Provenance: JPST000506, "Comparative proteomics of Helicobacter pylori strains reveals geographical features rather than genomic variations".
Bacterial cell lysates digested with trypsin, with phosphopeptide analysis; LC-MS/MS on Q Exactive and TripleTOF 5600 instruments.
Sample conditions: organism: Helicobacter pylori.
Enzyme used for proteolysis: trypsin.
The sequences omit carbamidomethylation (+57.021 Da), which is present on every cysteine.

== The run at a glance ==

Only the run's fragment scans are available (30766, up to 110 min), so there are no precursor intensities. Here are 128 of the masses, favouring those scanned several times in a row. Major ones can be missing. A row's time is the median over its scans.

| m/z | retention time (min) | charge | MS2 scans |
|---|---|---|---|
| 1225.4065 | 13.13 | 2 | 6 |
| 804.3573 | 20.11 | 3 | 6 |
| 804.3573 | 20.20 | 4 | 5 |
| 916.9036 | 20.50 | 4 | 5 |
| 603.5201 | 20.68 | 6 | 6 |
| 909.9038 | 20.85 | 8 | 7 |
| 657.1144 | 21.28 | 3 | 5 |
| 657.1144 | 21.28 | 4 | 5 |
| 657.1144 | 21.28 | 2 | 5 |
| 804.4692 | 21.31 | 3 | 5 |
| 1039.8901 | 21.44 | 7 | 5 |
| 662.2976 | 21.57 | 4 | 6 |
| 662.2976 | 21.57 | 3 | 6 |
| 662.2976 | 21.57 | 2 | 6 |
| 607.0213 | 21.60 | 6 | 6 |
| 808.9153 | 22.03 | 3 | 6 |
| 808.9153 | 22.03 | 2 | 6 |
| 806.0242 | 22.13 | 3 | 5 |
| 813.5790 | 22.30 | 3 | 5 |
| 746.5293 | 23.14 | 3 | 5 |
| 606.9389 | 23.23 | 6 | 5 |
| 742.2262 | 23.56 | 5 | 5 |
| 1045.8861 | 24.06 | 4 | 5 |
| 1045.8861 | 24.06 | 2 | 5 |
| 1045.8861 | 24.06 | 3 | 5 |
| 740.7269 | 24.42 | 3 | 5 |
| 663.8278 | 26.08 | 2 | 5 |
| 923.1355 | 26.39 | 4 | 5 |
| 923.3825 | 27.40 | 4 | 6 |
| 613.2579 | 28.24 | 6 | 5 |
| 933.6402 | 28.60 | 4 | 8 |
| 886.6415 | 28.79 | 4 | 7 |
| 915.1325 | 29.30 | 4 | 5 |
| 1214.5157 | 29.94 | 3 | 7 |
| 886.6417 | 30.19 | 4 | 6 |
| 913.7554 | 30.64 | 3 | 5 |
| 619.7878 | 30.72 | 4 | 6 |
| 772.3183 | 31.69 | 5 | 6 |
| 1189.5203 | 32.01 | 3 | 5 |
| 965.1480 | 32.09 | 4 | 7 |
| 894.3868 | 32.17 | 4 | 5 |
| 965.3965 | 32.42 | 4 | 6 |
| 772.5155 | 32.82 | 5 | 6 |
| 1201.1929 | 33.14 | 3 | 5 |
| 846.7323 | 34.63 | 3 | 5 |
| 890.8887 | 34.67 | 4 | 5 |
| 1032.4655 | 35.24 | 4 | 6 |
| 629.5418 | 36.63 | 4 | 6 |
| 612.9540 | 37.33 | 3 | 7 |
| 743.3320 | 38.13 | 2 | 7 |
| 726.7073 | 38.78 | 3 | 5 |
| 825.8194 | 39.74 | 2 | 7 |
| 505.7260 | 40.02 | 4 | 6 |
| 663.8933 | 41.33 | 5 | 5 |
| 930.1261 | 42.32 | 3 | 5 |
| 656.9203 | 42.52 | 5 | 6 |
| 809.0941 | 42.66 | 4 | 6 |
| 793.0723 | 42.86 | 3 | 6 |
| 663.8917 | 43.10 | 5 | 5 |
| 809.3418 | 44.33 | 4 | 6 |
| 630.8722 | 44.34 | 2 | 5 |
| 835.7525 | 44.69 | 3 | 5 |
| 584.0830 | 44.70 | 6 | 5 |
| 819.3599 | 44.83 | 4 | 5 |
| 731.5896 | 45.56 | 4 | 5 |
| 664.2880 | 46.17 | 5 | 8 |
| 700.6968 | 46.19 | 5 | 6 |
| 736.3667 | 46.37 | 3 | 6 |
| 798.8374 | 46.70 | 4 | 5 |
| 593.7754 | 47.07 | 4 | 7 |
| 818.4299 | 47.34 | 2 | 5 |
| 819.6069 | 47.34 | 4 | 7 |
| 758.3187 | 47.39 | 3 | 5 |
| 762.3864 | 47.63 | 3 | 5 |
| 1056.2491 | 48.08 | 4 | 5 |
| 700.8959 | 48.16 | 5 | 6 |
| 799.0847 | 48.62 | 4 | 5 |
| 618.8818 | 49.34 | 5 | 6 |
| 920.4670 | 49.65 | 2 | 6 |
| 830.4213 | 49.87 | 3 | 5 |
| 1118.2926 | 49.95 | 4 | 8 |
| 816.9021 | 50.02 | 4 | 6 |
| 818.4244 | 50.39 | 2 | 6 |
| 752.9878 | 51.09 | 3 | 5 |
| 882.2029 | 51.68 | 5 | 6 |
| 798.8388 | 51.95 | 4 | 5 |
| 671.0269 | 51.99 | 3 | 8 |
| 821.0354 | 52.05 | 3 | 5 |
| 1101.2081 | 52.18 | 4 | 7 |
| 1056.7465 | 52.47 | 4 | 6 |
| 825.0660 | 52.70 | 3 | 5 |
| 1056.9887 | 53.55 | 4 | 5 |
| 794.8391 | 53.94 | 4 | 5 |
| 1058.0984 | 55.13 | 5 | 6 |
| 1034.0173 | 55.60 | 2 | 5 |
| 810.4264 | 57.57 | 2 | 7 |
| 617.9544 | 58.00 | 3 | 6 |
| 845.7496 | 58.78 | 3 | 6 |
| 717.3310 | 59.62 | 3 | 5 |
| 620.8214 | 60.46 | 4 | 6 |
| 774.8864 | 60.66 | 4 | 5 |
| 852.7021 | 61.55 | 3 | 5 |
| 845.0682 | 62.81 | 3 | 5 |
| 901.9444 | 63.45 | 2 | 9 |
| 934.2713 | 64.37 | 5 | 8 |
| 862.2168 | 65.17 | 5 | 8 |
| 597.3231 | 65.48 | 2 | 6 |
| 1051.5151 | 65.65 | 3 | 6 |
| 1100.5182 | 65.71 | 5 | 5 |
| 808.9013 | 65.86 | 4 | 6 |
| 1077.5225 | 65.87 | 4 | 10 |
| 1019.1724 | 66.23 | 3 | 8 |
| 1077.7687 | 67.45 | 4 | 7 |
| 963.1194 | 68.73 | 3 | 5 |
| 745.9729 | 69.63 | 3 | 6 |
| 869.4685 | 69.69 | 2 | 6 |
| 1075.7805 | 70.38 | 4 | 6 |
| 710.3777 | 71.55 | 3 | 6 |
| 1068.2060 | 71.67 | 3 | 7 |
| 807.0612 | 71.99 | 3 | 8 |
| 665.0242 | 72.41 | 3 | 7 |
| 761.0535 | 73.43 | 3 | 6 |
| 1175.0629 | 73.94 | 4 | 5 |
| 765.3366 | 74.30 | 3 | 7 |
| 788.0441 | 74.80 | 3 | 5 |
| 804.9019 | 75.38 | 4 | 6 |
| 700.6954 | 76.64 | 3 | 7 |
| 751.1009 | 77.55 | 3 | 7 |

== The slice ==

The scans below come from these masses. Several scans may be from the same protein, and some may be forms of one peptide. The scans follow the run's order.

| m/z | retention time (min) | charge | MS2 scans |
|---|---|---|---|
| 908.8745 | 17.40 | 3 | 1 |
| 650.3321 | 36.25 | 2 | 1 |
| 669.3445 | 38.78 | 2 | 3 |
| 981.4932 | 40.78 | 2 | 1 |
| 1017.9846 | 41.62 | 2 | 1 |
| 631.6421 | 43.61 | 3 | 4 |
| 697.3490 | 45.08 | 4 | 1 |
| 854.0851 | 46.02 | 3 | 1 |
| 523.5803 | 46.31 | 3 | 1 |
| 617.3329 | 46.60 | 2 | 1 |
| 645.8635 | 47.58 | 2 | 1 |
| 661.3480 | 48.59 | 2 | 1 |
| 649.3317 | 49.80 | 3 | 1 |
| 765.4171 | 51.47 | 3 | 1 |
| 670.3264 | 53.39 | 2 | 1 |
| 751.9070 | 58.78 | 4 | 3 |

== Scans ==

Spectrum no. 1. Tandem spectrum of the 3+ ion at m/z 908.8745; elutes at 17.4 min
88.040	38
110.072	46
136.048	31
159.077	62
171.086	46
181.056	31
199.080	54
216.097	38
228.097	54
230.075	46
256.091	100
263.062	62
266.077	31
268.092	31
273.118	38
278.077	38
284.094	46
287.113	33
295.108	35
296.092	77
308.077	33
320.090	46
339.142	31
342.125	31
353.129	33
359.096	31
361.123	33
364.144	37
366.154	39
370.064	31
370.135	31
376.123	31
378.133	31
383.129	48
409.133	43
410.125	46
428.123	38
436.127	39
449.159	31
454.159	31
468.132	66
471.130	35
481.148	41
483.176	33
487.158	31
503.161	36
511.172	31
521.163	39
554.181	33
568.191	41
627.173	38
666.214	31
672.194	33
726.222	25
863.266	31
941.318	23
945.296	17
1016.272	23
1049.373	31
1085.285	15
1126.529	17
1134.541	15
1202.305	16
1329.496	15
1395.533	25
Candidate peptides: unidentified

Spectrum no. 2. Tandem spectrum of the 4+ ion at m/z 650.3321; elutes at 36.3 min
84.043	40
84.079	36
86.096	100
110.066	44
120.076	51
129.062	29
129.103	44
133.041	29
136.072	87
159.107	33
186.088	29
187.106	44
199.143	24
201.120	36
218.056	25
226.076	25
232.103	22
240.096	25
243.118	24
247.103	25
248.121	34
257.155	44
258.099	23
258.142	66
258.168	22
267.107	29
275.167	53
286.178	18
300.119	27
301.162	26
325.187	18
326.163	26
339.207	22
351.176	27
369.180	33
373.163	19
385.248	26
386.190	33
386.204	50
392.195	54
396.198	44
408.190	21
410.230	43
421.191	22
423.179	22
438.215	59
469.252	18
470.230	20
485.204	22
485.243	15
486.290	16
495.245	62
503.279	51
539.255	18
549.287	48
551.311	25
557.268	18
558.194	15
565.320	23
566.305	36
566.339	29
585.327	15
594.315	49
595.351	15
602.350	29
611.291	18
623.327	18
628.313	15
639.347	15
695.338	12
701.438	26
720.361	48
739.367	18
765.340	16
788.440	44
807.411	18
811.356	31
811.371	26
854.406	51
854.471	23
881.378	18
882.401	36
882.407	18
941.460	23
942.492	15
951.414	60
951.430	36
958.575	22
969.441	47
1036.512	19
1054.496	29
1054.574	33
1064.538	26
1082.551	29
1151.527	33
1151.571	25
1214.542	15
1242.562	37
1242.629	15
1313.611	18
Candidate peptides:
* RSGHGVGCASLCVGGGQGLSVVVEQK - 0.99
Peak assignments:
84.043 immonium E-H2O
86.096 immonium L/I
129.103 y1-H2O
133.041 immonium C(cam)
248.121 b5++
258.142 y2-NH3
275.167 y2
286.178 internal SVV
301.162 b3
326.163 b7++
351.176 internal GHGV
386.204 y3-H2O
421.191 b4-NH3
438.215 b4
495.245 b5
503.279 y4
585.327 y5-NH3
594.315 b6
602.350 y5
788.440 y7
811.356 b8
854.406 a9
882.401 b9
951.414 b10-H2O
958.575 y9
969.441 b10
1214.542 a12
1242.562 b12

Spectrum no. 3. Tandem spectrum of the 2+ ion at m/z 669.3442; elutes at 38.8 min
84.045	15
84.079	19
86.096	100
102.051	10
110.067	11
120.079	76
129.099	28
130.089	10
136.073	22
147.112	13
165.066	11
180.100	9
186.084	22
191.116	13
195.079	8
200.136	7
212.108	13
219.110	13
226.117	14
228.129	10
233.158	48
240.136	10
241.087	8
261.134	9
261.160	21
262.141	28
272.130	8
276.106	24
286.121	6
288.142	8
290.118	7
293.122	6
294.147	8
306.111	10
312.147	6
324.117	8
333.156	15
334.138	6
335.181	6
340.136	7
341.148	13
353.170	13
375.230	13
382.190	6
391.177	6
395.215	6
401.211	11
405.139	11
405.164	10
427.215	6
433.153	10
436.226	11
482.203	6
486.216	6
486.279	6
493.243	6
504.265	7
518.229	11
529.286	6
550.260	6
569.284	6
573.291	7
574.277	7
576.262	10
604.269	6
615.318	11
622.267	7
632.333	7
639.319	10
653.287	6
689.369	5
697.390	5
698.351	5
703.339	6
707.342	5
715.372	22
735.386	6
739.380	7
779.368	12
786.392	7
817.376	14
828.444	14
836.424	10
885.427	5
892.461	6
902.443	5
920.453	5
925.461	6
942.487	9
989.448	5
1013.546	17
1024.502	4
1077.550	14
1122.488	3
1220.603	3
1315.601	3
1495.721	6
Candidate peptides:
* IFANIM(ox)QEIDK - 0.99
Peak assignments:
84.045 immonium E-H2O
86.096 immonium L/I
120.079 immonium F
130.089 y1-NH3
147.112 y1
261.160 b2
262.141 y2
333.156 internal FAN
375.230 y3
504.265 y4
518.229 internal IM(ox)QE
632.333 y5
715.372 y6-CH4SO
779.368 y6
817.376 b7-NH3
892.461 y7
989.448 y8-NH3
1077.550 y9

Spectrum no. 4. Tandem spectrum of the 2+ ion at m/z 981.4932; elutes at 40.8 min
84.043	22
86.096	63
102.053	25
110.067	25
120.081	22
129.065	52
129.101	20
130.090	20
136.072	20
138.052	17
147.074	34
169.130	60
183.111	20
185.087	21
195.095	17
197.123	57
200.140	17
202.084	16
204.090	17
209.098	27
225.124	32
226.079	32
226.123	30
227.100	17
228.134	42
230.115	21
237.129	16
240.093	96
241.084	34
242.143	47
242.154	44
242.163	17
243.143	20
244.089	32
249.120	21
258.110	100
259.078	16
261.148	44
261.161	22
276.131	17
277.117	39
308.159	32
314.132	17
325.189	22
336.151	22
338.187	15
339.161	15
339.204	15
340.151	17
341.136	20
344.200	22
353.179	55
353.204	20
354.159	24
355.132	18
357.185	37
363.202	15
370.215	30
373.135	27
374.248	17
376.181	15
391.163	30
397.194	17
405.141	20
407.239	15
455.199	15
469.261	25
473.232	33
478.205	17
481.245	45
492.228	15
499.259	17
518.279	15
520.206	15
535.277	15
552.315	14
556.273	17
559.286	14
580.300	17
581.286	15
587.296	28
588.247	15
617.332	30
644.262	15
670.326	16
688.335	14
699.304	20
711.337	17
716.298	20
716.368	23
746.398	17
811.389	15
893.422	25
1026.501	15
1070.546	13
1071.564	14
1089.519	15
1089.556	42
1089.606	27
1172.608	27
Candidate peptides:
* EQLQVQM(ox)PVFENELNK - 0.90
Peak assignments:
86.096 immonium L/I
102.053 a1
120.081 immonium F
230.115 a2
241.084 b2-NH3
258.110 b2
261.161 y2
344.200 internal PVF
353.179 b3-H2O
354.159 b3-NH3
373.135 internal ENE
374.248 y3
391.163 internal FEN
481.245 b4-H2O
499.259 b4
520.206 internal FENE
580.300 b5-H2O
581.286 b5-NH3
617.332 y5
893.422 y7
1071.564 y9-H2O
1089.556 y9
1172.608 y10-CH4SO

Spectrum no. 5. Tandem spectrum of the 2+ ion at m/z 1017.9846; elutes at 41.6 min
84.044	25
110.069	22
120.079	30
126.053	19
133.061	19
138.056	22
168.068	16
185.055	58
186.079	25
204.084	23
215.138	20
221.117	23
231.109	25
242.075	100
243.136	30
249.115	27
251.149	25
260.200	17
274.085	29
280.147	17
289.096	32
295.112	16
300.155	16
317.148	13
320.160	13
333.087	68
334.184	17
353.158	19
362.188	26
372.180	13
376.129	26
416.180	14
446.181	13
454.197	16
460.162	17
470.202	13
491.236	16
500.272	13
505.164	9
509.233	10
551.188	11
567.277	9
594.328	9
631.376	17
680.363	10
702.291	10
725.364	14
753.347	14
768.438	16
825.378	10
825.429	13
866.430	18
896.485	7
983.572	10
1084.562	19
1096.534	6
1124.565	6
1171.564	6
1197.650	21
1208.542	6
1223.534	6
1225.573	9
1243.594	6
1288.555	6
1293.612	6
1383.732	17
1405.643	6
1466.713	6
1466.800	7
Candidate peptides:
* DCGAFTGEITSQHLEELK - 0.99
Peak assignments:
84.044 immonium E-H2O
110.069 immonium H
120.079 immonium F
260.200 y2
289.096 internal CGA
300.155 internal GEI
317.148 internal TSQ
320.160 internal AFT
333.087 b3
353.158 internal SQH
372.180 internal LEE
500.272 y4-H2O
509.233 internal HLEE
551.188 b5
631.376 y5
768.438 y6
896.485 y7
1084.562 y9
1197.650 y10
1383.732 y12

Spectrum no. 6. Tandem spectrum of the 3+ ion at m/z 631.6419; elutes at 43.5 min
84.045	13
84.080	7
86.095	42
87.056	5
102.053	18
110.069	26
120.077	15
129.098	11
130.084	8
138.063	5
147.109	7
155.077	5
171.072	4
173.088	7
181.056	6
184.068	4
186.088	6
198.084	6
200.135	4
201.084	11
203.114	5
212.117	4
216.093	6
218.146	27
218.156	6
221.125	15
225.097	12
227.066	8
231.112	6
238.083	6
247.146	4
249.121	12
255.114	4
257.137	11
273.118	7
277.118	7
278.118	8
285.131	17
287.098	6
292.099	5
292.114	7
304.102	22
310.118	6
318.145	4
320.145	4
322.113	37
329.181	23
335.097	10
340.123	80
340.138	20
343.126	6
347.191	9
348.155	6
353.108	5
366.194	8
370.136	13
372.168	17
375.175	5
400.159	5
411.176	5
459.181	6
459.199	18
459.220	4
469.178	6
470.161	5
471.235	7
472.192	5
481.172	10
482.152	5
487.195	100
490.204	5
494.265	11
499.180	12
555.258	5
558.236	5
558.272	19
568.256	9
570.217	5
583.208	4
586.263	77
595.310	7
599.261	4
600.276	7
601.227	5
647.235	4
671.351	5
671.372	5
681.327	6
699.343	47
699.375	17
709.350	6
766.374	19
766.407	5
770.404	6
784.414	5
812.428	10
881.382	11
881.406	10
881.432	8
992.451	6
Candidate peptides:
* DSHFVILAEDGNTFEAK - 0.99
Peak assignments:
84.045 immonium E-H2O
84.080 immonium K-NH3
86.095 immonium L/I
87.056 immonium N
110.069 immonium H
130.084 y1-NH3
218.146 y2
225.097 internal SH
231.112 internal TF-H2O
249.121 internal TF
273.118 internal GNT
277.118 internal FE
287.098 internal DGN
322.113 b3-H2O
329.181 y3-H2O
340.123 b3
347.191 y3
348.155 internal FEA
372.168 internal SHF
375.175 y7-NH3++
459.199 a4
469.178 b4-H2O
471.235 internal SHFV
487.195 b4
494.265 y4
555.258 b10-H2O++
568.256 b5-H2O
586.263 b5
595.310 y5
671.351 a6
681.327 b6-H2O
699.343 b6
709.350 y6
766.374 y7
812.428 b7
881.406 y8
992.451 y9-H2O

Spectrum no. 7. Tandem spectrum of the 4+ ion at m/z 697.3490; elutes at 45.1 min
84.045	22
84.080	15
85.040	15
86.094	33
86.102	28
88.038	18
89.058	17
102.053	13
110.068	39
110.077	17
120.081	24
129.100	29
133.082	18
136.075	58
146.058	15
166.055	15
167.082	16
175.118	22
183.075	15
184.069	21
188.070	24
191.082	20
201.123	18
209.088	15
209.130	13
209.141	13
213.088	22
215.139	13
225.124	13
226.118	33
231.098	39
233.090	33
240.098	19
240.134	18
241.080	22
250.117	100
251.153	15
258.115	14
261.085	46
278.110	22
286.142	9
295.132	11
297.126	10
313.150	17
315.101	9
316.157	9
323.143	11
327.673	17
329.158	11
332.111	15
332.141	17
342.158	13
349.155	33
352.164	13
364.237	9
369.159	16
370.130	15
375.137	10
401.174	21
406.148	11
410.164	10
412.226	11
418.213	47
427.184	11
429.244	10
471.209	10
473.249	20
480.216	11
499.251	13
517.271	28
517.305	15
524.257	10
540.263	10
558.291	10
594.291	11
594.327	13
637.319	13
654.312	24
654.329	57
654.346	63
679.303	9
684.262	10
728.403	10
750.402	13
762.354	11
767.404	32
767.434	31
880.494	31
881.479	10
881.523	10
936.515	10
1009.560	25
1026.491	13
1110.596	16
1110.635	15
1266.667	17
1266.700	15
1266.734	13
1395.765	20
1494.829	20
Candidate peptides:
* NYAQEELDSNKVEGVTEILHVNER - 0.90
Peak assignments:
84.045 immonium E-H2O
84.080 immonium K-NH3
86.094 immonium L/I
88.038 immonium D
102.053 immonium E
110.068 immonium H
136.075 immonium Y
175.118 y1
250.117 a2
261.085 b2-NH3
278.110 b2
327.673 y5++
349.155 b3
401.174 y3-NH3
418.213 y3
429.244 internal SNKV
480.216 internal HVNE
517.271 y4
654.329 y5
750.402 y6-NH3
767.404 y6
880.494 y7
1009.560 y8
1110.596 y9
1266.667 y11

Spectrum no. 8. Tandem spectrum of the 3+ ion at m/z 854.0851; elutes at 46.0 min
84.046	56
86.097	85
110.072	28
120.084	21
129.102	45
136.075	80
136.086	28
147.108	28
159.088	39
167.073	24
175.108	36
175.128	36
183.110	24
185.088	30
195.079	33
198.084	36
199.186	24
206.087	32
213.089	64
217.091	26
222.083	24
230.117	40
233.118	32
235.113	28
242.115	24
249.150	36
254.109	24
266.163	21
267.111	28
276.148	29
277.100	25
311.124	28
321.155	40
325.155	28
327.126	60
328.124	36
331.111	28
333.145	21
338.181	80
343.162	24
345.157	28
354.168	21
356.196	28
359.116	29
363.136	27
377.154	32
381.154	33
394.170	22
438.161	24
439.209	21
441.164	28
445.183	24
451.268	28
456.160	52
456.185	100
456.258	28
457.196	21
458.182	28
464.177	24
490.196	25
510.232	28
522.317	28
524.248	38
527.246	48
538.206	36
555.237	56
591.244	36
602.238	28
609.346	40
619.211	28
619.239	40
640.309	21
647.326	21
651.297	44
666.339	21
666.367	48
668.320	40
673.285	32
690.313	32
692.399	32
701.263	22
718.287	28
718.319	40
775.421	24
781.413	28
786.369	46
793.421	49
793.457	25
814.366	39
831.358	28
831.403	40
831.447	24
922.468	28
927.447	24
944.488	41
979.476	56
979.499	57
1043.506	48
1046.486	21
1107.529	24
Candidate peptides:
* YPDNEVLIVTTGSQGETM(ox)SALYR - 0.90
Peak assignments:
86.097 immonium L/I
136.075 immonium Y
321.155 y2-NH3
338.181 y2
451.268 y3
490.196 b4
591.244 a5
609.346 y5
619.239 b5
690.313 a6
718.319 b6
793.421 y7-CH4SO
814.366 b7-NH3
831.403 b7
922.468 y8-CH4SO
927.447 b8-NH3
944.488 b8
1043.506 y9

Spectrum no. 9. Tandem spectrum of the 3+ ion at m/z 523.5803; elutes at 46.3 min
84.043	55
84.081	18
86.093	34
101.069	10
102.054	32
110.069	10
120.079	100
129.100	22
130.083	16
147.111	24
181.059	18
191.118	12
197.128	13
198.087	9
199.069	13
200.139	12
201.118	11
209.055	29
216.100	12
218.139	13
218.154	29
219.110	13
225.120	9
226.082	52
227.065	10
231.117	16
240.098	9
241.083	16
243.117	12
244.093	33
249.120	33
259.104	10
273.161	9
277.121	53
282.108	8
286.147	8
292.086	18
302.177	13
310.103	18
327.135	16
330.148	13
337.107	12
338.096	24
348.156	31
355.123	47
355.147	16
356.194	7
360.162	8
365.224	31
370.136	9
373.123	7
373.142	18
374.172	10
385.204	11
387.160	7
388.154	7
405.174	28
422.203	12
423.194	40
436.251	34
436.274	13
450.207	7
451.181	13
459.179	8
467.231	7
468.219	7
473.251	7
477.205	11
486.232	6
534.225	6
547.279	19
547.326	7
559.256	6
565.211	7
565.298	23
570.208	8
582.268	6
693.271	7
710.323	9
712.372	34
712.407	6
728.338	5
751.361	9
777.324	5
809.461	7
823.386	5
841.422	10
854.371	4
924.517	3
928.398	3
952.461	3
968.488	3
Candidate peptides:
* ENELNQEFEAFAK - 0.99
Peak assignments:
84.081 immonium K-NH3
102.054 a1
120.079 immonium F
147.111 y1
200.139 y2-H2O
216.100 a2
218.154 y2
226.082 b2-H2O
227.065 b2-NH3
244.093 b2
330.148 internal FEA-H2O
348.156 internal FEA
355.123 b3-H2O
356.194 internal LNQ
365.224 y3
373.142 b3
436.251 y4
468.219 b4-H2O
477.205 internal EFEA
486.232 b4
534.225 internal QEFE
547.279 y5-H2O
565.298 y5
582.268 b5-H2O
710.323 b6-H2O
712.372 y6
728.338 b6
823.386 y7-H2O
841.422 y7
952.461 y8-NH3

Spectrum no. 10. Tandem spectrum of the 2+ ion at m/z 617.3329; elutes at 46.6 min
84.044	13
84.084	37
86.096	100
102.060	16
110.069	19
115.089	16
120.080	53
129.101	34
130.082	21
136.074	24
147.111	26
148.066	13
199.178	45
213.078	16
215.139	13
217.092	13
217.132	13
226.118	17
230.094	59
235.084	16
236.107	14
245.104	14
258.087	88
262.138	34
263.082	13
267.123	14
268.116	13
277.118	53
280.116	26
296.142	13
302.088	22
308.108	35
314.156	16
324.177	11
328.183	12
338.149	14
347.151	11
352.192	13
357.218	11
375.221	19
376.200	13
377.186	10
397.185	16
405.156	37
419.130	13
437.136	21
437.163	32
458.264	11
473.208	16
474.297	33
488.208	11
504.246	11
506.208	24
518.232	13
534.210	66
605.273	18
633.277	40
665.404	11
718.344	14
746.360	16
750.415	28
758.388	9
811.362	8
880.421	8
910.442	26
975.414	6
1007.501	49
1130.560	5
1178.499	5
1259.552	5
Candidate peptides:
* ILPCFEVLDK - 0.99
Peak assignments:
84.044 immonium E-H2O
86.096 immonium L/I
120.080 immonium F
147.111 y1
199.178 a2
262.138 y2
357.218 y3-H2O
375.221 y3
474.297 y4
504.246 y8++
633.277 internal PCFEV
746.360 internal PCFEVL
750.415 y6
910.442 y7
1007.501 y8

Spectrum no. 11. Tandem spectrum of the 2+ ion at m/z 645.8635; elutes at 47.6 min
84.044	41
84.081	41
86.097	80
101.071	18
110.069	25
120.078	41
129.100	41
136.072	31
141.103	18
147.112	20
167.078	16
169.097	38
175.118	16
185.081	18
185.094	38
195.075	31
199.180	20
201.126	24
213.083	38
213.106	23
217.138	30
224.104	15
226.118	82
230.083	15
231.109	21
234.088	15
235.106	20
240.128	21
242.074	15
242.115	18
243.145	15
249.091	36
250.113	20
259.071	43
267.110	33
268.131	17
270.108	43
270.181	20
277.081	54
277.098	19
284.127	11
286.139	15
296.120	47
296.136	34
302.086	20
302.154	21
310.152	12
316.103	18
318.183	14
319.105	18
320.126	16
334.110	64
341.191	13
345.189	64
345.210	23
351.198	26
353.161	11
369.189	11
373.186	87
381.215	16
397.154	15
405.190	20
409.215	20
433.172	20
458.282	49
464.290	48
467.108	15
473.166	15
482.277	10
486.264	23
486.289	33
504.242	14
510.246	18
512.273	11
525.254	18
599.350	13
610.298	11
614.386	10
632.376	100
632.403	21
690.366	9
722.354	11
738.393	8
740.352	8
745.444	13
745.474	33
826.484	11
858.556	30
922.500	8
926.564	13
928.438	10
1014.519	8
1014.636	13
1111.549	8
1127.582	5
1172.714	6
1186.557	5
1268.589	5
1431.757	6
Candidate peptides:
* M(ox)EGVLIPAGFIK - 0.99
Peak assignments:
84.044 immonium E-H2O
84.081 immonium K-NH3
86.097 immonium L/I
120.078 immonium F
147.112 y1
226.118 internal PAG
249.091 a2
259.071 b2-H2O
268.131 internal EGV-H2O
270.108 b3-CH4SO
270.181 internal GVL
277.081 b2
286.139 internal EGV
318.183 internal GFI
334.110 b3
373.186 internal PAGF
433.172 b4
464.290 y4
632.376 y6
738.393 b7-H2O
745.474 y7
858.556 y8
1014.636 y10

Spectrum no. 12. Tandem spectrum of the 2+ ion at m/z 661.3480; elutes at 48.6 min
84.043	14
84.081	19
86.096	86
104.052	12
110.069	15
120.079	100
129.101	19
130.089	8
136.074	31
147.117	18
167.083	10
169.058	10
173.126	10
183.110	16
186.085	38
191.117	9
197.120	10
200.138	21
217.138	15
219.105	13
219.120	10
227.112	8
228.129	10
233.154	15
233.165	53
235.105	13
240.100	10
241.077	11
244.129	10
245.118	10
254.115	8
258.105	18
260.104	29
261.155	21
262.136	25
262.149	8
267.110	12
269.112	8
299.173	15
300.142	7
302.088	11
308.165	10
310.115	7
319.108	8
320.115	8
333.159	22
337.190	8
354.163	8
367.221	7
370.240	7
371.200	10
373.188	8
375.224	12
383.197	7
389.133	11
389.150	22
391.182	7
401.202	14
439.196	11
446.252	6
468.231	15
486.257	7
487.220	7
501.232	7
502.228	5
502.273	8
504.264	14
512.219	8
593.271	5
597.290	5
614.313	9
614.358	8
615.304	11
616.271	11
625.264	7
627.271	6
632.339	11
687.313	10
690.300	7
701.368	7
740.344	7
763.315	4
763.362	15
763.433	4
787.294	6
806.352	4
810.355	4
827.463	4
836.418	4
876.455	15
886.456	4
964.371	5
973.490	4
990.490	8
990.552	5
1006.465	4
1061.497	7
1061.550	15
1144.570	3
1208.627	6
Relative to scan 3, the neutral mass is about 15.99 Da lighter. Recurring here: scan 3's b2, y2, y3 and y4. Moved by the same mass: scan 3's y6 to 763.362, y7 to 876.455, y9 to 1061.550.
Candidate peptides:
* IFANIMQEIDK - 0.99
Peak assignments:
84.043 immonium E-H2O
84.081 immonium K-NH3
86.096 immonium L/I
104.052 immonium M
120.079 immonium F
129.101 y1-H2O
233.165 a2
244.129 y2-H2O
261.155 b2
262.136 y2
373.188 y6-H2O++
375.224 y3
389.150 internal MQE
486.257 y4-H2O
502.228 internal IMQE
504.264 y4
614.313 y5-H2O
615.304 y5-NH3
763.362 y6
876.455 y7
990.490 y8
1061.550 y9

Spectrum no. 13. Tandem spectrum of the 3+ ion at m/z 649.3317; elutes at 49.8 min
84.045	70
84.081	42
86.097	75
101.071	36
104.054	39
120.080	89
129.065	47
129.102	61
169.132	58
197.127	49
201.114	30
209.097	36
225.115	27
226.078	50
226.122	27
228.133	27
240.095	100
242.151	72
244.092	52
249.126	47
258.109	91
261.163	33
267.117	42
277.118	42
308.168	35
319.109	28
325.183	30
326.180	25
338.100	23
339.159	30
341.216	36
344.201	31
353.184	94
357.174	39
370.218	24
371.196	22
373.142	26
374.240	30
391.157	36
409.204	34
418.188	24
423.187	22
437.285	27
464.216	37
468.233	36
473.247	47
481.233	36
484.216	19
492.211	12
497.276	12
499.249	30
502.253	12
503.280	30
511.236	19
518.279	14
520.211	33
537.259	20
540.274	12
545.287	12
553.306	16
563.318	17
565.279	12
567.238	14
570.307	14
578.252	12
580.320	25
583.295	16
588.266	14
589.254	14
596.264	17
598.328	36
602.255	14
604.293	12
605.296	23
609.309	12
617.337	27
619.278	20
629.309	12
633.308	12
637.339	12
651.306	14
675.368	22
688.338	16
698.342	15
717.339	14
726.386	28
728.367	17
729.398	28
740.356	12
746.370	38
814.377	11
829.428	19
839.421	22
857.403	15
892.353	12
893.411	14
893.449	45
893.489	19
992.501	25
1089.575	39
Against scan 4, this peptide measures about 16.00 Da lighter. The peaks in common include that scan's b2, b4, y3, y5 and y9.
Candidate peptides:
* EQLQVQMPVFENELNK - 0.99
Peak assignments:
84.045 immonium E-H2O
84.081 immonium K-NH3
86.097 immonium L/I
101.071 immonium Q
104.054 immonium M
120.080 immonium F
129.102 y1-H2O
240.095 b2-H2O
258.109 b2
344.201 internal PVF
353.184 b3-H2O
371.196 b3
374.240 y3
481.233 b4-H2O
499.249 b4
503.280 y4
545.287 y9++
580.320 b5-H2O
598.328 b5
617.337 y5
726.386 b6
728.367 y6-H2O
746.370 y6
829.428 a7
839.421 b7-H2O
857.403 b7
893.449 y7
992.501 y8
1089.575 y9

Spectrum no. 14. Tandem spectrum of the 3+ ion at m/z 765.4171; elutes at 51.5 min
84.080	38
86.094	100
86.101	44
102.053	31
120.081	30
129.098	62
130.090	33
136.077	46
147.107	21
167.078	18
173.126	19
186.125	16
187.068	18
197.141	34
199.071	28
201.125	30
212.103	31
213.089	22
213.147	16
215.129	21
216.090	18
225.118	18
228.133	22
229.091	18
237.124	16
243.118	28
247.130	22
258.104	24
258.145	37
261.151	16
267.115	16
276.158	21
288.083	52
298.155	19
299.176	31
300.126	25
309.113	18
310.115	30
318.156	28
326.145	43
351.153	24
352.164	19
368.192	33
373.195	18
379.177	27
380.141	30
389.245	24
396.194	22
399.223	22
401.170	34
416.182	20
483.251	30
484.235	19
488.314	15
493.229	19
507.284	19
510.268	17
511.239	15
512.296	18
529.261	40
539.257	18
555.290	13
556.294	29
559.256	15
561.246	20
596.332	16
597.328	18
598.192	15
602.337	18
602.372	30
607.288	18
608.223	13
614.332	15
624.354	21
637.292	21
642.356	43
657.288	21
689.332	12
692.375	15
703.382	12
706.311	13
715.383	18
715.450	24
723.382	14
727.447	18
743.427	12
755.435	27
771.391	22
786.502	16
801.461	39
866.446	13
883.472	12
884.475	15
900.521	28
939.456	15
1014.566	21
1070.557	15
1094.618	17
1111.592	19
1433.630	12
Candidate peptides:
* IKDGDLIELDAPNNALNVLEK - 0.99
Peak assignments:
86.094 immonium L/I
130.090 y1-NH3
258.145 y2-H2O
276.158 y2
389.245 y3
488.314 y4
529.261 b5
642.356 b6
715.450 y6
755.435 b7
866.446 b8-H2O
883.472 y16++
884.475 b8
900.521 y8
1014.566 y9
1111.592 y10

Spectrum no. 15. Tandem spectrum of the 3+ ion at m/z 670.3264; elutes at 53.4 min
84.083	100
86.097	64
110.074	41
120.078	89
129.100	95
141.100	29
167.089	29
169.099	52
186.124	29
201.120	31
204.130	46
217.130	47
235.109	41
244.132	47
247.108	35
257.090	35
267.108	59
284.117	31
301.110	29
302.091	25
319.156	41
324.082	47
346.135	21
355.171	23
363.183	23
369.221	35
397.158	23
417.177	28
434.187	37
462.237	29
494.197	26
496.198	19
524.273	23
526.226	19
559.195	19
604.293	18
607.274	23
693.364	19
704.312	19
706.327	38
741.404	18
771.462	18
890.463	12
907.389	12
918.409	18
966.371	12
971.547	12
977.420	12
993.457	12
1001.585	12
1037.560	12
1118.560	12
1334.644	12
Candidate peptides: not identified

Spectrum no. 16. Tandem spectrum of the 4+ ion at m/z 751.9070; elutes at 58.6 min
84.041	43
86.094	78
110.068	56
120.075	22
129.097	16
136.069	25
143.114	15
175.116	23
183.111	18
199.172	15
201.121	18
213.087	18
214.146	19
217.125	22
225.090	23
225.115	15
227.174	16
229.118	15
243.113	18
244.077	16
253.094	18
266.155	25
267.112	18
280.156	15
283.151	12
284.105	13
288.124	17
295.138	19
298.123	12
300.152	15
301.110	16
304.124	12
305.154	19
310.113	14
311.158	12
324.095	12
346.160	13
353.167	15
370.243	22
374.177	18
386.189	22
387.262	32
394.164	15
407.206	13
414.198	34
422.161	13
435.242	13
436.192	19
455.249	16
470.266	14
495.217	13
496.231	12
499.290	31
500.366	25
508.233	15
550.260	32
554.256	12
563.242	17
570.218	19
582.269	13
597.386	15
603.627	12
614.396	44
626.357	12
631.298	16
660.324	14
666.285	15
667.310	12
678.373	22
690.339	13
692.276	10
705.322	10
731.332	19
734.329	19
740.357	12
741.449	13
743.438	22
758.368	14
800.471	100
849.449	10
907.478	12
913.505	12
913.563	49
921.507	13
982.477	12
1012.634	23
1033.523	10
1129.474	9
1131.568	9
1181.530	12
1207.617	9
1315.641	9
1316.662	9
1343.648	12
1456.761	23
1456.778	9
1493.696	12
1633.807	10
Candidate peptides:
* SPLDHKPFEEYLHSQIAVIGENILVR - 0.90
Peak assignments:
86.094 immonium L/I
175.116 y1
370.243 y3-NH3
414.198 internal IGEN
550.260 b5
582.269 b10-NH3++
603.627 b15+++
614.396 y5
743.438 y6
758.368 b7-NH3
800.471 y7
913.563 y8
1012.634 y9
1033.523 b9-H2O
1131.568 b20++
1343.648 b11

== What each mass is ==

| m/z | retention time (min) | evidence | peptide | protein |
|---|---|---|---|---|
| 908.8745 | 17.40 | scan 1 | unknown | - |
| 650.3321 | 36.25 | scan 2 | RSGHGVGCASLCVGGGQGLSVVVEQK | Acetyl CoA acetyltransferase (A0A238GUZ9) |
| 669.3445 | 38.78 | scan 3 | IFANIM(ox)QEIDK | hpaA |
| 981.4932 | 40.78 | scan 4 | EQLQVQM(ox)PVFENELNK | a variant or close relative of ATP F0F1 synthase subunit B (A0ABD7CD05) |
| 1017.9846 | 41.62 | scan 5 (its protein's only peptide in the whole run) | DCGAFTGEITSQHLEELK | tpiA (rests on one peptide) |
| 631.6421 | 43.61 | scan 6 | DSHFVILAEDGNTFEAK | a variant or close relative of trxB |
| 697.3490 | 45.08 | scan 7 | NYAQEELDSNKVEGVTEILHVNER | a variant or close relative of rnj |
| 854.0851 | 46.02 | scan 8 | YPDNEVLIVTTGSQGETM(ox)SALYR | rnj |
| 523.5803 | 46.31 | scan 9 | ENELNQEFEAFAK | ATP F0F1 synthase subunit B (A0ABD7CD05) |
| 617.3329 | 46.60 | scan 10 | ILPCFEVLDK | pgk |
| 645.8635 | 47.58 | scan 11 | M(ox)EGVLIPAGFIK | hpaA |
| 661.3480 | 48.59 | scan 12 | IFANIMQEIDK | hpaA |
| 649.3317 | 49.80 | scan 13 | EQLQVQMPVFENELNK | a variant or close relative of ATP F0F1 synthase subunit B (A0ABD7CD05) |
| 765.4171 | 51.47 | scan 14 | IKDGDLIELDAPNNALNVLEK | edd |
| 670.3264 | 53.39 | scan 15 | unknown | - |
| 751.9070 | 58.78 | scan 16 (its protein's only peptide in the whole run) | SPLDHKPFEEYLHSQIAVIGENILVR | a variant or close relative of tsf (rests on one peptide) |

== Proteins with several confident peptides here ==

- Scans 3, 11 and 12: 2 peptides of Neuraminyllactose-binding hemagglutinin (hpaA, Q48261). These scans cover residues 154-165 and 227-237 of its 260 residues.
- Scans 4, 9 and 13: 2 peptides of ATP F0F1 synthase subunit B (HGK51_05410, A0ABD7CD05) or of its close relatives.
- Scans 7 and 8: 2 peptides of Ribonuclease J (rnj, Q9ZJI6) or of its close relatives.